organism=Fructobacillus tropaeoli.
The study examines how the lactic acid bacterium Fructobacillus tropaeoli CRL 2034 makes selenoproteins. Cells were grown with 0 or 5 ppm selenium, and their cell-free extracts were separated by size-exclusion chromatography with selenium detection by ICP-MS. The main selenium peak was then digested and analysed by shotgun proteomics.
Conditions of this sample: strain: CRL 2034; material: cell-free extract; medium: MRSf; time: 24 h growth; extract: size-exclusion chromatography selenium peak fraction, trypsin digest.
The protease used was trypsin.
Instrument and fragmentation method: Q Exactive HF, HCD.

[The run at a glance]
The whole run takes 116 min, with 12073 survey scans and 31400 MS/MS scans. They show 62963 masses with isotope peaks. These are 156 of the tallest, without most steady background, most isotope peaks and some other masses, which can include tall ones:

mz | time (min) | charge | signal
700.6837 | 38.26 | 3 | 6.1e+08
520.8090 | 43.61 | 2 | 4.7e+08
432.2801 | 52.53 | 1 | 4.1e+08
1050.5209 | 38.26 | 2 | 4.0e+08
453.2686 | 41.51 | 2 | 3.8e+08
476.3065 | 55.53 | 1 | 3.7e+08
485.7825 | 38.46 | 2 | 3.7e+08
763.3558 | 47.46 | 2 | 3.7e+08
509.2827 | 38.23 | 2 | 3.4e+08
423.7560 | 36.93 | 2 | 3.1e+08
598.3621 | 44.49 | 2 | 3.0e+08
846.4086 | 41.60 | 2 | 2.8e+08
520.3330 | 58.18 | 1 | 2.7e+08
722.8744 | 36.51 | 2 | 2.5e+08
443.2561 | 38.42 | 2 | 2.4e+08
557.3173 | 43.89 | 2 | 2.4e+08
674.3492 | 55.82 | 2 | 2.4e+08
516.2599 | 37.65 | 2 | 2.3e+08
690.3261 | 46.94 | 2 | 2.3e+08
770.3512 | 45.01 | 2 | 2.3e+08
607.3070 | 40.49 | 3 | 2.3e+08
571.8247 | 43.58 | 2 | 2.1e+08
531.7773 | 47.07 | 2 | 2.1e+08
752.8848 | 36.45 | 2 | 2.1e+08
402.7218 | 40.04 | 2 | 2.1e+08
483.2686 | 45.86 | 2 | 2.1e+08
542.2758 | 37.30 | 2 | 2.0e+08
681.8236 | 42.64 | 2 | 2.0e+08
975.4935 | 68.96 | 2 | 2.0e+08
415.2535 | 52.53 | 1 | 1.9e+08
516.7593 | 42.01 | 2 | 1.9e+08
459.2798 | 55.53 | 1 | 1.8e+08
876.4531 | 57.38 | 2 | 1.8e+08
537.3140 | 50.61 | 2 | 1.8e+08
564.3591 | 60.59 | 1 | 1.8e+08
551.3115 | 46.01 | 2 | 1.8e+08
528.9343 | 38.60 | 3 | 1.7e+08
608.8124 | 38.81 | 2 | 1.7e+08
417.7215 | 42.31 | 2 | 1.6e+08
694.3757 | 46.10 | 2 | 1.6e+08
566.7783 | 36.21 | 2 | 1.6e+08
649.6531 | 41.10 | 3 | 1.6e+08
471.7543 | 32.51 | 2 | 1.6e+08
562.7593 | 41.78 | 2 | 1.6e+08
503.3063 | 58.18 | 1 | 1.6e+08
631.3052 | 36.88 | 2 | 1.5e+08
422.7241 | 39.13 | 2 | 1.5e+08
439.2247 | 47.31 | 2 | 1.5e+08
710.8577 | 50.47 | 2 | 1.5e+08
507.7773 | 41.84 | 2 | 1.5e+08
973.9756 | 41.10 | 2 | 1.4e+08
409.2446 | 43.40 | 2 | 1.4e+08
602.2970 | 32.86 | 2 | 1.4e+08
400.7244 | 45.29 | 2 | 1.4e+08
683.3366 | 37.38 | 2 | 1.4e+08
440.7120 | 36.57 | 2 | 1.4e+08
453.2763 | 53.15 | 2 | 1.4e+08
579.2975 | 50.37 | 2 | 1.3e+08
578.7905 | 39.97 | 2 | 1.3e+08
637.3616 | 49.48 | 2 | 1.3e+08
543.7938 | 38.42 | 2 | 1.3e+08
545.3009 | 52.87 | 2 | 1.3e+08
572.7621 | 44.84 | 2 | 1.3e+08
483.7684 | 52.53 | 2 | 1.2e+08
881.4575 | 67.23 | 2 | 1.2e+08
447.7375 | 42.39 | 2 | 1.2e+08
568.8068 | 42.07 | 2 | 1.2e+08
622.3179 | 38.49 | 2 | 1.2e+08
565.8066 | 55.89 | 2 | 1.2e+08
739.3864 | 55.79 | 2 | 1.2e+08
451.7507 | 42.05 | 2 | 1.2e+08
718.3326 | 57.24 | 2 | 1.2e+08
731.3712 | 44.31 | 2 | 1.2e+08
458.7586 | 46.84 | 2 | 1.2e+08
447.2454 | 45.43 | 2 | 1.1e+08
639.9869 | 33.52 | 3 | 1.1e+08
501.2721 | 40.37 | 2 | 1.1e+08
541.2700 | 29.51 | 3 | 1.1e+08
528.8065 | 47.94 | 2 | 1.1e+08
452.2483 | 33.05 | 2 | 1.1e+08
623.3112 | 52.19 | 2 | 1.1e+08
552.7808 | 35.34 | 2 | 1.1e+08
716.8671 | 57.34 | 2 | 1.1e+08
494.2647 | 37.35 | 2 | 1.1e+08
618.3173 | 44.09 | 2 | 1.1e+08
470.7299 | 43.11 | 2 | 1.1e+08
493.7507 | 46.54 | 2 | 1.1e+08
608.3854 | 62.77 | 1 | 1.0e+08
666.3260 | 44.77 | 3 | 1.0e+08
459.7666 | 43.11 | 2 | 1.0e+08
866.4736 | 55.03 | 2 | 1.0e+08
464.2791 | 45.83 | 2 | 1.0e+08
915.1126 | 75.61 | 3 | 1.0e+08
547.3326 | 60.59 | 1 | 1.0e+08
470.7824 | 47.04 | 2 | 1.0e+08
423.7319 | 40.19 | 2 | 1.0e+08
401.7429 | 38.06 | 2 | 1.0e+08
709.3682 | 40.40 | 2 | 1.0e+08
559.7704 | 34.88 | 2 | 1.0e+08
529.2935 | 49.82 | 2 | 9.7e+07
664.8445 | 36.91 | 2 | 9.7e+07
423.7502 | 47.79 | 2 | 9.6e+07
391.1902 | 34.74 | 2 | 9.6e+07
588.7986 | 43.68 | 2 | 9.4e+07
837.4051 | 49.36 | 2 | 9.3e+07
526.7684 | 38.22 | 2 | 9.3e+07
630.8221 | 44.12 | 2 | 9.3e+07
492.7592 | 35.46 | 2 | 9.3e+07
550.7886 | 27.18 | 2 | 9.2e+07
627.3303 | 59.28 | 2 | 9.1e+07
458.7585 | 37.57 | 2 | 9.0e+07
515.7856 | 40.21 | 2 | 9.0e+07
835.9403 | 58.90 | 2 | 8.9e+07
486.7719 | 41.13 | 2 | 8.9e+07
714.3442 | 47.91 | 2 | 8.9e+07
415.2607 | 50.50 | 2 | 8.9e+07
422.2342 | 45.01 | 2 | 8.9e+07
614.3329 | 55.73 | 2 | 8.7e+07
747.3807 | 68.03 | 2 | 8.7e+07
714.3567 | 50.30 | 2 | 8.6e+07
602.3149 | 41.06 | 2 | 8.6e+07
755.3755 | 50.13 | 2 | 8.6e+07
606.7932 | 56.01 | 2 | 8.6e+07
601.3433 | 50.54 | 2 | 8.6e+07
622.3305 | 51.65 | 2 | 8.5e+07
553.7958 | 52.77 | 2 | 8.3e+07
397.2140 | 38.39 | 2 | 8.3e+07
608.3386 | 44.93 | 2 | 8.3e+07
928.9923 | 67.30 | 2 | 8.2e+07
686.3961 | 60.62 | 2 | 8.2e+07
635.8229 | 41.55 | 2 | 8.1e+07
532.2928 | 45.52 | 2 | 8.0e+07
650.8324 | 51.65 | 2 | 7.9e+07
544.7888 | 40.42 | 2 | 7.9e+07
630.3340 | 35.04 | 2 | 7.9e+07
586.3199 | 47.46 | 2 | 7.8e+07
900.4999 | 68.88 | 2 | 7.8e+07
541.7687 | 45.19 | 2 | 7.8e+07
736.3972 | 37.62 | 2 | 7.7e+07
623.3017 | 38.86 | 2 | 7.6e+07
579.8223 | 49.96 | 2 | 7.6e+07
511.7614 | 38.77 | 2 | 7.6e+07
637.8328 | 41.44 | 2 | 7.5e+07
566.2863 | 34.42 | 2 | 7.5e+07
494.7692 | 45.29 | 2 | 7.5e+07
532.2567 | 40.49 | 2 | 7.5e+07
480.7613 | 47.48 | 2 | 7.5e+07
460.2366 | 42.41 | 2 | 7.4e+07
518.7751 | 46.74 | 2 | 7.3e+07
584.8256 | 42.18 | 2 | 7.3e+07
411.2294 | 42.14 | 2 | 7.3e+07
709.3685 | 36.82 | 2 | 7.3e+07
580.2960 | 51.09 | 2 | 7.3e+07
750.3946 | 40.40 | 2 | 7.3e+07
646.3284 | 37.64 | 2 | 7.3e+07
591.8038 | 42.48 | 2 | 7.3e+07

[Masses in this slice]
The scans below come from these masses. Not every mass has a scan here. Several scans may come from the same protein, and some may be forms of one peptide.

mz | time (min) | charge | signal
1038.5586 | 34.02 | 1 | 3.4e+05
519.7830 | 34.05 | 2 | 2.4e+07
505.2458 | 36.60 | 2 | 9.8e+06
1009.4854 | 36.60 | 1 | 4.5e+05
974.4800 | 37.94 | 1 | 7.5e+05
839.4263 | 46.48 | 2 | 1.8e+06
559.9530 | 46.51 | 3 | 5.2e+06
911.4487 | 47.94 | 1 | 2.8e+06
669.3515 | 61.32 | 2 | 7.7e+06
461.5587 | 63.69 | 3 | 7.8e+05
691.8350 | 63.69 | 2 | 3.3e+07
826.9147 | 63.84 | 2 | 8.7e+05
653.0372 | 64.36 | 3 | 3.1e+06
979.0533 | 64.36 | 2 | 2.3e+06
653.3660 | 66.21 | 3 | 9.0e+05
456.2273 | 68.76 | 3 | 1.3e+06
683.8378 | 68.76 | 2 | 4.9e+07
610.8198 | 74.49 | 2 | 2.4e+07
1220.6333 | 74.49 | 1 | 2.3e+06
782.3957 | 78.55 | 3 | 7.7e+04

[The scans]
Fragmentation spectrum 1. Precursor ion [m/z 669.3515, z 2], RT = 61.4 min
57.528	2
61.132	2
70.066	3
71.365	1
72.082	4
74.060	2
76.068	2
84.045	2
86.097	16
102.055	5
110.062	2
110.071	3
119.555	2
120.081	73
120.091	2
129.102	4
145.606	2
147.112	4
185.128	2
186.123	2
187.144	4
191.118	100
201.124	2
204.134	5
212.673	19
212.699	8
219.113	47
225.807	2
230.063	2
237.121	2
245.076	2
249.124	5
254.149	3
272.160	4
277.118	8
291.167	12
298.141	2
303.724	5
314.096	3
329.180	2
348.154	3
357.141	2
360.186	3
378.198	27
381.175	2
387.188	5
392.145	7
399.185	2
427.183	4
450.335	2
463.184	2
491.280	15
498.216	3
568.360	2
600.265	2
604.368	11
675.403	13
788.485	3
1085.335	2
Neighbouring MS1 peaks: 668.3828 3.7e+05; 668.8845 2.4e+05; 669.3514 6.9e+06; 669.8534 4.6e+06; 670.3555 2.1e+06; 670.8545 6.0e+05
Ions assigned: -
Top candidate: no confident match

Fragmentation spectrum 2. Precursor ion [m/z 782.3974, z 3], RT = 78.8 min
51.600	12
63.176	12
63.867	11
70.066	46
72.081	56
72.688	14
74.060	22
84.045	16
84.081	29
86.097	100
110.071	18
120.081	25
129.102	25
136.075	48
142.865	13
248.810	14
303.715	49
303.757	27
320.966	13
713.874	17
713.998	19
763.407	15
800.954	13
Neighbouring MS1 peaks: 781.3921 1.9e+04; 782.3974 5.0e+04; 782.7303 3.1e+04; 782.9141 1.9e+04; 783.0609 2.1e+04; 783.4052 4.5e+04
Ions assigned: -
Top candidate: no peptide assigned

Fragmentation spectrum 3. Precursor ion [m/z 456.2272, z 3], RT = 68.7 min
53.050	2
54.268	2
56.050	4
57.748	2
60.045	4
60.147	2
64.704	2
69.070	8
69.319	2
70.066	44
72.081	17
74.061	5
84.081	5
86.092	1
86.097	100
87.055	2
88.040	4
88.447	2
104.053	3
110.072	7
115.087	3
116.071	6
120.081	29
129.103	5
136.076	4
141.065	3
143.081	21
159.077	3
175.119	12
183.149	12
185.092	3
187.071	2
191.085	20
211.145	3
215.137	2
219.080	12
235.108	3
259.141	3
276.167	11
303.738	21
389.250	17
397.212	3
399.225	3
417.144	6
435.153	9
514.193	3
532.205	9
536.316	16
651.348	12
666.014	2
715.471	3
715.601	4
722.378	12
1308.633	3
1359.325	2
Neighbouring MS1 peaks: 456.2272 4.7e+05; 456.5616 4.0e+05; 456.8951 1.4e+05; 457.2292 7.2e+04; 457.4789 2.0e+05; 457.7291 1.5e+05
Ions assigned:
* 175.119 = y1
* 276.167 = y2
* 389.250 = y3
* 536.316 = y4
* 651.348 = y5
* 722.378 = y6
* 219.080 = b2
* 435.153 = b4
* 532.205 = b5
* 259.141 = y2-NH3
* 417.144 = b4-H2O
* 514.193 = b5-H2O
* 60.045 = a1
* 191.085 = a2
* 159.077 = internal-AD-CO
* 183.149 = internal-PI-CO
* 187.071 = internal-AD
* 211.145 = internal-PI
* 215.137 = internal-LT
* 70.066 = immonium P
* 74.061 = immonium T
* 86.097 = immonium L/I
* 88.040 = immonium D
* 104.053 = immonium M
* 120.081 = immonium F
Top candidate: SMTDPIADFLTR (99%)

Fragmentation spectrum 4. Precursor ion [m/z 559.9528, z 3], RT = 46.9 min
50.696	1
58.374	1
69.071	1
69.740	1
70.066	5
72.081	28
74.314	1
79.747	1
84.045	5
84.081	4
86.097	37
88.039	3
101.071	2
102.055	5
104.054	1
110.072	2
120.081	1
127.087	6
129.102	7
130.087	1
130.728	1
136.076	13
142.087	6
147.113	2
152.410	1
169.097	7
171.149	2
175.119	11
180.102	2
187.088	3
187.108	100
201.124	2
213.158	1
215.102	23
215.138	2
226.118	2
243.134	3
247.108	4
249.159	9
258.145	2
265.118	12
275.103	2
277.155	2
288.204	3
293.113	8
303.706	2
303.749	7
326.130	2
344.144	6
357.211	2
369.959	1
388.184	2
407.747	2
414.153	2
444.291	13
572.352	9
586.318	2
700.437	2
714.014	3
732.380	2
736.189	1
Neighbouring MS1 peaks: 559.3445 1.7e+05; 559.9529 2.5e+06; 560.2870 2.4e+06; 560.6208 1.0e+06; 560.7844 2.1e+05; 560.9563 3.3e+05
Ions assigned:
* 175.119 = y1
* 288.204 = y2
* 444.291 = y4
* 572.352 = y5
* 700.437 = y6
* 407.747 = y7²⁺
* 586.318 = y10²⁺
* 732.380 = y12²⁺
* 215.102 = b2
* 344.144 = b3
* 326.130 = b3-H2O
* 88.039 = a1
* 187.108 = a2
* 213.158 = internal-VI
* 215.138 = internal-LE-CO
* 243.134 = internal-LE
* 249.159 = internal-YL-CO
* 265.118 = internal-EY-CO
* 275.103 = internal-EY-H2O
* 277.155 = internal-YL
* 293.113 = internal-EY
* 72.081 = immonium V
* 84.045 = immonium E-H2O
* 84.081 = immonium K-NH3
* 86.097 = immonium L/I
* 101.071 = immonium Q
* 102.055 = immonium E
* 136.076 = immonium Y
Top candidate: DVEYLEDNKQGVIR (99%)

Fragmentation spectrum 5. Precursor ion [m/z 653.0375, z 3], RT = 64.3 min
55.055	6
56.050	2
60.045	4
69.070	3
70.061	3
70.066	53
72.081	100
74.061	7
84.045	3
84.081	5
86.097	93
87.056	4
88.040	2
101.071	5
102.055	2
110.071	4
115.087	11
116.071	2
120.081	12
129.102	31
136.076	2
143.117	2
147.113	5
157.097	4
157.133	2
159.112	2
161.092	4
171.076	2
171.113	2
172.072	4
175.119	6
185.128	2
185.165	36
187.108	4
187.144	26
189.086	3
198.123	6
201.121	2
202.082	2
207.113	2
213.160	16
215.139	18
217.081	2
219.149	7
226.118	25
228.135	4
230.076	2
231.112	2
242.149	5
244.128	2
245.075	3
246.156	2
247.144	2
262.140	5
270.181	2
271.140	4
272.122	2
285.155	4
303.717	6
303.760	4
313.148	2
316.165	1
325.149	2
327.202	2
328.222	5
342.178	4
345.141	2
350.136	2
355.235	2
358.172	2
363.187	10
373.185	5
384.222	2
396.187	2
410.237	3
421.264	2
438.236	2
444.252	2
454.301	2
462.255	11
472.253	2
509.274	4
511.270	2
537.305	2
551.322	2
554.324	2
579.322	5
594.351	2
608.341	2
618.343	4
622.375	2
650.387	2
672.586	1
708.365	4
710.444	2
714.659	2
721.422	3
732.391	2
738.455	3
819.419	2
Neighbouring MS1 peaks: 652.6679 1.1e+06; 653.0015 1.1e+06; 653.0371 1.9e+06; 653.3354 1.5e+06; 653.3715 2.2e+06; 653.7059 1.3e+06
Ions assigned:
* 147.113 = y1
* 74.061 = y1²⁺
* 262.140 = y2
* 363.187 = y3
* 462.255 = y4
* 618.343 = y6
* 732.391 = y7
* 819.419 = y8
* 213.160 = b2
* 327.202 = b3
* 384.222 = b4
* 554.324 = b6
* 738.455 = b8
* 129.102 = y1-H2O
* 244.128 = y2-H2O
* 444.252 = y4-H2O
* 537.305 = b6-NH3
* 650.387 = b7-NH3
* 721.422 = b8-NH3
* 185.165 = a2
* 143.117 = internal-GL-CO
* 157.097 = internal-GV
* 157.133 = internal-IA-CO
* 159.112 = internal-VS-CO
* 161.092 = internal-ST-CO
* 171.076 = internal-ST-H2O
* 171.113 = internal-GL
* 172.072 = internal-NG
* 185.128 = internal-IA
* 187.108 = internal-VS
* 189.086 = internal-ST
* 202.082 = internal-SN
* 217.081 = internal-TD
* 228.135 = internal-LN
* 242.149 = internal-GIA
* 271.140 = internal-NGV
* 285.155 = internal-LNG
* 342.178 = internal-NGLG
* 355.235 = internal-LGIA
* 358.172 = internal-SNGV
* 60.045 = immonium S
* 72.081 = immonium V
* 84.081 = immonium K-NH3
* 86.097 = immonium L/I
* 87.056 = immonium N
* 88.040 = immonium D
Top candidate: VLNGLGIAIVSTSNGVVTDK (99%)

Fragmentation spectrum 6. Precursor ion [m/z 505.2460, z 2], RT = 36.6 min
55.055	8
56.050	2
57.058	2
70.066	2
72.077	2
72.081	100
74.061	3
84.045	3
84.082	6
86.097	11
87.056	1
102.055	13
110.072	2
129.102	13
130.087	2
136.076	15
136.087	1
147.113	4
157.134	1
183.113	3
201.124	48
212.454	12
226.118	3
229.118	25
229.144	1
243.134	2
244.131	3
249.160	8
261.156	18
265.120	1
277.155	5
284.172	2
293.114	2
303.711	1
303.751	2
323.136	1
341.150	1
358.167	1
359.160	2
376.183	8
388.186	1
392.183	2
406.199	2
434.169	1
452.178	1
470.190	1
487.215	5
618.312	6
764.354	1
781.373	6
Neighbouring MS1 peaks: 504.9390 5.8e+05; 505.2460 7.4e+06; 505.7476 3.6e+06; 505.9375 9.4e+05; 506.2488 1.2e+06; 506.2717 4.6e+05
Ions assigned:
* 147.113 = y1
* 261.156 = y2
* 376.183 = y3
* 618.312 = y5
* 781.373 = y6
* 229.118 = b2
* 392.183 = b3
* 129.102 = y1-H2O
* 130.087 = y1-NH3
* 244.131 = y2-NH3
* 359.160 = y3-NH3
* 487.215 = y4-H2O
* 764.354 = y6-NH3
* 201.124 = a2
* 243.134 = internal-LE
* 249.160 = internal-YL-CO
* 265.120 = internal-EY-CO
* 277.155 = internal-YL
* 293.114 = internal-EY
* 388.186 = internal-EYL-H2O
* 406.199 = internal-EYL
* 72.081 = immonium V
* 84.045 = immonium E-H2O
* 84.082 = immonium K-NH3
* 86.097 = immonium L/I
* 87.056 = immonium N
* 102.055 = immonium E
* 136.076 = immonium Y
Top candidate: VEYLEDNK (98%)

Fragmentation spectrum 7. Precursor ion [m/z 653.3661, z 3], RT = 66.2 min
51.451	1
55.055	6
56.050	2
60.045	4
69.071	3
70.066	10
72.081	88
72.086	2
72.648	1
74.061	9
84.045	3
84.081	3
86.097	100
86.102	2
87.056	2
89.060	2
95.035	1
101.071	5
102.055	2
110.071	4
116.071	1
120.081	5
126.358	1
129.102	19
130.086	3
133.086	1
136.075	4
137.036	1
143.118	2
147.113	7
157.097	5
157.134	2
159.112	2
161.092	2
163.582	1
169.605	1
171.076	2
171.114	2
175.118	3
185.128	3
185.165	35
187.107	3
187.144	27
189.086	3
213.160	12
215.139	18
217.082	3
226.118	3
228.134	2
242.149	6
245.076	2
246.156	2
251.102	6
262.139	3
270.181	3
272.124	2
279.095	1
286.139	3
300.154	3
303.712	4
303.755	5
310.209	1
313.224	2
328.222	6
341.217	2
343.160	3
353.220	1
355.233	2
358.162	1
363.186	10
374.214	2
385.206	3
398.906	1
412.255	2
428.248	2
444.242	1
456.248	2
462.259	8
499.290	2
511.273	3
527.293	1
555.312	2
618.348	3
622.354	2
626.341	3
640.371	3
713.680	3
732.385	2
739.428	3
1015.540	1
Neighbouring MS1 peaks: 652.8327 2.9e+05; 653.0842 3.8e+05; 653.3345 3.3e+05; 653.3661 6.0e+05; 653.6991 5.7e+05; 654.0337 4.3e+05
Relative to scan 5, the neutral mass is about 0.99 Da heavier. Recurring here: that scan's b2, y1, y1²⁺, y2, y3, y4, y6 and y7. Moved by the same mass: that scan's b4 to 385.206, b6 to 555.312, b8 to 739.428.
Ions assigned:
* 147.113 = y1
* 74.061 = y1²⁺
* 262.139 = y2
* 363.186 = y3
* 462.259 = y4
* 618.348 = y6
* 732.385 = y7
* 213.160 = b2
* 385.206 = b4
* 555.312 = b6
* 739.428 = b8
* 129.102 = y1-H2O
* 130.086 = y1-NH3
* 444.242 = y4-H2O
* 185.165 = a2
* 143.118 = internal-GL-CO
* 157.097 = internal-GV
* 157.134 = internal-IA-CO
* 159.112 = internal-VS-CO
* 161.092 = internal-ST-CO
* 171.076 = internal-ST-H2O
* 171.114 = internal-GL
* 185.128 = internal-IA
* 187.107 = internal-VS
* 189.086 = internal-ST
* 217.082 = internal-TD
* 228.134 = internal-GLG
* 242.149 = internal-GIA
* 286.139 = internal-LN[Deamidated]G
* 341.217 = internal-GLGI
* 343.160 = internal-N[Deamidated]GLG
* 355.233 = internal-LGIA
* 60.045 = immonium S
* 72.081 = immonium V
* 84.081 = immonium K-NH3
* 86.097 = immonium L/I
* 87.056 = immonium N
Top candidate: VLN[Deamidated]GLGIAIVSTSNGVVTDK (95%)

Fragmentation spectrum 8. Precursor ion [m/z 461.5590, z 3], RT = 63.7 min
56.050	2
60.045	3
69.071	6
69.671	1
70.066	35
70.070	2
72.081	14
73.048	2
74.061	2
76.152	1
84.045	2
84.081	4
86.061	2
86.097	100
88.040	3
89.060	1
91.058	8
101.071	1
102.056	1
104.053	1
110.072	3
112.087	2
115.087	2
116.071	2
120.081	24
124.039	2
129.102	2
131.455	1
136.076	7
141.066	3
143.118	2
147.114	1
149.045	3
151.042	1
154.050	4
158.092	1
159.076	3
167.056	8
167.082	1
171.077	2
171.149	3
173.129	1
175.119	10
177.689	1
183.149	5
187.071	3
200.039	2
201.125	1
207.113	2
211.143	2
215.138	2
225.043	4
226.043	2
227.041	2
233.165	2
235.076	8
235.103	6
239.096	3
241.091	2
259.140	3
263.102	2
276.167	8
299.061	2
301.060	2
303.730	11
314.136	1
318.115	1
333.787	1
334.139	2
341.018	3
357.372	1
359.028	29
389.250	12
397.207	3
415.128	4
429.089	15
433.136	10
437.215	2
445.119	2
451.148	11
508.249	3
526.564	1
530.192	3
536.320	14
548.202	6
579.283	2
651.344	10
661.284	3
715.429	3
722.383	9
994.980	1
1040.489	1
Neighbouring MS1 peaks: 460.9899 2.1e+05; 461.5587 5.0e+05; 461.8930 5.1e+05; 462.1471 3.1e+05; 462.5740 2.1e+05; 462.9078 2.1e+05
Relative to scan 3, this peptide measures about 16.00 Da heavier. The peaks in common include scan 3's y1, y2, y3, y4, y5 and y6. Shifted by that mass: scan 3's b2 to 235.076, b4 to 451.148, b5 to 548.202.
Ions assigned:
* 175.119 = y1
* 276.167 = y2
* 389.250 = y3
* 536.320 = y4
* 651.344 = y5
* 722.383 = y6
* 235.076 = b2
* 451.148 = b4
* 548.202 = b5
* 661.284 = b6
* 158.092 = y1-NH3
* 259.140 = y2-NH3
* 171.077 = b2-CH4SO
* 318.115 = b3-H2O
* 433.136 = b4-H2O
* 530.192 = b5-H2O
* 60.045 = a1
* 159.076 = internal-AD-CO
* 183.149 = internal-PI-CO
* 187.071 = internal-AD
* 211.143 = internal-PI
* 215.138 = internal-LT
* 263.102 = internal-DF
* 314.136 = internal-TDP
* 334.139 = internal-ADF
* 397.207 = internal-DPIA
* 70.066 = immonium P
* 74.061 = immonium T
* 86.097 = immonium L/I
* 88.040 = immonium D
* 104.053 = immonium M
* 112.087 = immonium R-NH3
* 120.081 = immonium F
Top candidate: SM[Oxidation]TDPIADFLTR (99%)

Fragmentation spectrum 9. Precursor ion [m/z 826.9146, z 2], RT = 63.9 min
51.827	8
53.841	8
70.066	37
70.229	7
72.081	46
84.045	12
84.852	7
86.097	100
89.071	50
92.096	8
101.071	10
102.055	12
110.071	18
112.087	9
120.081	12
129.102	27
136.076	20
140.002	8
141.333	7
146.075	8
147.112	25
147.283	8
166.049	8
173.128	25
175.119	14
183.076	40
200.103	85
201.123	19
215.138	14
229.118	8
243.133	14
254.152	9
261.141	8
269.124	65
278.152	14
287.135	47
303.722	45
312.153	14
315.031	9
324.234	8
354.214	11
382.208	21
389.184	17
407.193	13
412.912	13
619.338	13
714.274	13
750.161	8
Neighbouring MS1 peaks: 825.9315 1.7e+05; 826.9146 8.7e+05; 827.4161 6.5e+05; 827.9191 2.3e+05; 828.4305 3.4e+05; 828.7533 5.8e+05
Ions assigned:
* 147.112 = y1
* 278.152 = y2
* 407.193 = y3
* 619.338 = y5
* 200.103 = b2
* 287.135 = b3
* 129.102 = y1-H2O
* 389.184 = y3-H2O
* 183.076 = b2-NH3
* 269.124 = b3-H2O
* 382.208 = b4-H2O
* 173.128 = internal-SI-CO
* 201.123 = internal-SI
* 215.138 = internal-IE-CO
* 229.118 = internal-DL
* 243.133 = internal-IE
* 72.081 = immonium V
* 84.045 = immonium E-H2O
* 86.097 = immonium L/I
* 101.071 = immonium Q
* 102.055 = immonium E
* 136.076 = immonium Y
Top candidate: AQSIEYGLGDLVEMK (90%)

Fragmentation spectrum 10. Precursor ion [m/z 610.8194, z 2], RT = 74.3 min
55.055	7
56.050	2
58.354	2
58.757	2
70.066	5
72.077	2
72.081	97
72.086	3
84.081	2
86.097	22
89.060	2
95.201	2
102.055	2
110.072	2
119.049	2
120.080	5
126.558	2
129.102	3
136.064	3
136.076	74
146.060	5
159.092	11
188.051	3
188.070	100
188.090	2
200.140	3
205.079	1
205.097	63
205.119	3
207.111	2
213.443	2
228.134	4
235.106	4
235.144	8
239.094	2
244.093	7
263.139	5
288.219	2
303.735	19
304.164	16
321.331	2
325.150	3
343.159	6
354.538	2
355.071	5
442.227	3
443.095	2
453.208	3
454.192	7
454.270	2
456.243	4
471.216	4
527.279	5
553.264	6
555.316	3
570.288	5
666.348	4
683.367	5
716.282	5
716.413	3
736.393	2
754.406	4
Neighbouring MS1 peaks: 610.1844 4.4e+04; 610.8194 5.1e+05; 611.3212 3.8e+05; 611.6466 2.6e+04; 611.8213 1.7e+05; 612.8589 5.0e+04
Ions assigned:
* 205.097 = y1
* 304.164 = y2
* 228.134 = b2
* 471.216 = b5
* 570.288 = b6
* 683.367 = b7
* 754.406 = b8
* 325.150 = b4-NH3
* 453.208 = b5-H2O
* 454.192 = b5-NH3
* 553.264 = b6-NH3
* 666.348 = b7-NH3
* 736.393 = b8-H2O
* 200.140 = a2
* 207.111 = internal-AY-CO
* 235.106 = internal-AY
* 235.144 = internal-YV-CO
* 244.093 = internal-GGE
* 263.139 = internal-YV
* 343.159 = internal-VGGE
* 72.081 = immonium V
* 86.097 = immonium L/I
* 102.055 = immonium E
* 136.076 = immonium Y
* 159.092 = immonium W
Top candidate: QVGGEVLAYVW (99%)

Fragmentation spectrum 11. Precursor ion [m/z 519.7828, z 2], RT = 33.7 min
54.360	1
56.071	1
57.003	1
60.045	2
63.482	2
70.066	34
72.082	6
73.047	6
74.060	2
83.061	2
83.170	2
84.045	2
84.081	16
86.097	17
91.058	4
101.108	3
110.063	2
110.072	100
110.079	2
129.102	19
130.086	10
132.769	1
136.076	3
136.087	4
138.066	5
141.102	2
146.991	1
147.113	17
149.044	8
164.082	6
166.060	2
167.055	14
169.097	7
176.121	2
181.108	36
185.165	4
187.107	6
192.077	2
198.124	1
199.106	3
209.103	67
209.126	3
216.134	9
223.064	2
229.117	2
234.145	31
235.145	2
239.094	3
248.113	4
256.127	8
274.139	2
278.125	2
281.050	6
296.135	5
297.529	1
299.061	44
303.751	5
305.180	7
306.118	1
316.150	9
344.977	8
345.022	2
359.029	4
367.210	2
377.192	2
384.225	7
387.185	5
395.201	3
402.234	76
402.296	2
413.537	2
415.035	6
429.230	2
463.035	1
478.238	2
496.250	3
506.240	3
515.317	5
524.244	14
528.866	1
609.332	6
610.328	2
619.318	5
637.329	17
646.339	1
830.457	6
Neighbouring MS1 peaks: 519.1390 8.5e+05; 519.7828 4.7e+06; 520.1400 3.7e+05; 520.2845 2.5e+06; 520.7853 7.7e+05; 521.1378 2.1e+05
Ions assigned:
* 147.113 = y1
* 234.145 = y2
* 305.180 = y3
* 402.234 = y4
* 515.317 = y5
* 830.457 = y8
* 209.103 = b2
* 296.135 = b3
* 395.201 = b4
* 524.244 = b5
* 637.329 = b6
* 129.102 = y1-H2O
* 130.086 = y1-NH3
* 216.134 = y2-H2O
* 384.225 = y4-H2O
* 278.125 = b3-H2O
* 377.192 = b4-H2O
* 506.240 = b5-H2O
* 619.318 = b6-H2O
* 181.108 = a2
* 367.210 = a4
* 496.250 = a5
* 609.332 = a6
* 141.102 = internal-PA-CO
* 169.097 = internal-PA
* 187.107 = internal-SV
* 229.117 = internal-VE
* 256.127 = internal-PAS
* 316.150 = internal-SVE
* 387.185 = internal-ASVE
* 60.045 = immonium S
* 70.066 = immonium P
* 72.082 = immonium V
* 84.045 = immonium E-H2O
* 84.081 = immonium K-NH3
* 86.097 = immonium L/I
* 101.108 = immonium K
* 110.072 = immonium H
Top candidate: HASVEIPASK (99%)

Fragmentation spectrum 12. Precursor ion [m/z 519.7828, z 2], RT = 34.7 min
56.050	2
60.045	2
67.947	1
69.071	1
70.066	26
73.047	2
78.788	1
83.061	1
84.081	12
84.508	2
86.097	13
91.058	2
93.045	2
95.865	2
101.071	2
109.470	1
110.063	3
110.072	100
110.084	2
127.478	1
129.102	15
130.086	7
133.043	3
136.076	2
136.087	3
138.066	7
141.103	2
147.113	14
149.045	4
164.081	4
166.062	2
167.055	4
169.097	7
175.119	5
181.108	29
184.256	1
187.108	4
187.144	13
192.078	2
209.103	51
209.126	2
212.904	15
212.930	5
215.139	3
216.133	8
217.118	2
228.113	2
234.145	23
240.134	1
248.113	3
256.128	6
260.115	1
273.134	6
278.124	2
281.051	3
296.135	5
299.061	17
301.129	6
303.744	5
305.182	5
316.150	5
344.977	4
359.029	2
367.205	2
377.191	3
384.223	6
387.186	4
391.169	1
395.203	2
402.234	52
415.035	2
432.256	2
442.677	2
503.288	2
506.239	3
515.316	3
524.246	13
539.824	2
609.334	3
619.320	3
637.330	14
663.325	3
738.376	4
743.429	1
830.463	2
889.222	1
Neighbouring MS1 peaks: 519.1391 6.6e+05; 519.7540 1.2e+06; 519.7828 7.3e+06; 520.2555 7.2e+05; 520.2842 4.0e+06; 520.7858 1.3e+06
Same precursor as scan 11. Recurring here: that scan's b5, b6, y1, y2, y3, y4, y5 and y8.
Ions assigned:
* 147.113 = y1
* 234.145 = y2
* 305.182 = y3
* 402.234 = y4
* 515.316 = y5
* 743.429 = y7
* 830.463 = y8
* 209.103 = b2
* 296.135 = b3
* 395.203 = b4
* 524.246 = b5
* 637.330 = b6
* 129.102 = y1-H2O
* 130.086 = y1-NH3
* 216.133 = y2-H2O
* 217.118 = y2-NH3
* 384.223 = y4-H2O
* 278.124 = b3-H2O
* 377.191 = b4-H2O
* 506.239 = b5-H2O
* 619.320 = b6-H2O
* 181.108 = a2
* 609.334 = a6
* 141.103 = internal-PA-CO
* 169.097 = internal-PA
* 187.108 = internal-SV
* 256.128 = internal-PAS
* 316.150 = internal-SVE
* 387.186 = internal-ASVE
* 60.045 = immonium S
* 70.066 = immonium P
* 84.081 = immonium K-NH3
* 86.097 = immonium L/I
* 110.072 = immonium H
Top candidate: HASVEIPASK (99%)

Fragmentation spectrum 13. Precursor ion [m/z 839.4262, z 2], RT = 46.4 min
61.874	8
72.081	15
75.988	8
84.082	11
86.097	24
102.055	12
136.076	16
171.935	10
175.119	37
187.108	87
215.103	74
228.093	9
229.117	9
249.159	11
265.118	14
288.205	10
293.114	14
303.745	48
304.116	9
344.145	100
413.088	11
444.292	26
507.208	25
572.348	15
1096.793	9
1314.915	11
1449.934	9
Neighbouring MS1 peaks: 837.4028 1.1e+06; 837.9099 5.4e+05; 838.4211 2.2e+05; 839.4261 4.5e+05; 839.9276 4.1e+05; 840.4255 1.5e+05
The same neutral mass as scan 4, at another charge. The peaks in common include that scan's b2, b3, y1, y2, y4 and y5.
Ions assigned:
* 175.119 = y1
* 288.205 = y2
* 444.292 = y4
* 572.348 = y5
* 215.103 = b2
* 344.145 = b3
* 507.208 = b4
* 187.108 = a2
* 229.117 = internal-VE
* 265.118 = internal-EY-CO
* 293.114 = internal-EY
* 72.081 = immonium V
* 84.082 = immonium K-NH3
* 86.097 = immonium L/I
* 102.055 = immonium E
* 136.076 = immonium Y
Top candidate: DVEYLEDNKQGVIR (99%)

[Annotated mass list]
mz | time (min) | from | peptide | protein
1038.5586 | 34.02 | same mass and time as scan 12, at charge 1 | HASVEIPASK | rpsH
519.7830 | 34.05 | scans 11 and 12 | HASVEIPASK | rpsH
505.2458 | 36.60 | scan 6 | VEYLEDNK | rpsH
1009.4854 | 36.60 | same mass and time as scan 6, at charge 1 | VEYLEDNK | rpsH
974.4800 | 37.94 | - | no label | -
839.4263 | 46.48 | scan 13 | DVEYLEDNKQGVIR | rpsH
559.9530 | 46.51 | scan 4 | DVEYLEDNKQGVIR | rpsH
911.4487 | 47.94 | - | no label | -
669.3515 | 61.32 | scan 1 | no label | -
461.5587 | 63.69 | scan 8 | SM[Oxidation]TDPIADFLTR | rpsH
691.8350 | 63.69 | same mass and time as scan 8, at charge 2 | SM[Oxidation]TDPIADFLTR | rpsH
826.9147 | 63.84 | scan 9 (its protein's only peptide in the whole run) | AQSIEYGLGDLVEMK | DUF951 family (A0A3F3H323) (rests on one peptide)
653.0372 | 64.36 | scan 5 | VLNGLGIAIVSTSNGVVTDK | rpsH
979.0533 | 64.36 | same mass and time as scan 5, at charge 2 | VLNGLGIAIVSTSNGVVTDK | rpsH
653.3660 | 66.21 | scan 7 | VLN[Deamidated]GLGIAIVSTSNGVVTDK | rpsH
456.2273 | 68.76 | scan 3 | SMTDPIADFLTR | rpsH
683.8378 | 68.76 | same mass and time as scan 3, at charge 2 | SMTDPIADFLTR | rpsH
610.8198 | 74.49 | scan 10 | QVGGEVLAYVW | rpsH
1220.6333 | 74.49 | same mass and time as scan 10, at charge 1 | QVGGEVLAYVW | rpsH
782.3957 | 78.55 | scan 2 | no label | -

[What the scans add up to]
- Scans 3, 4, 5, 6, 7, 8, 10, 11, 12 and 13: 6 peptides of Small ribosomal subunit protein uS8 (rpsH, A0A3F3HFK0). These scans cover residues 2-13, 22-31, 48-61, 97-116 and 122-132 of its 132 residues.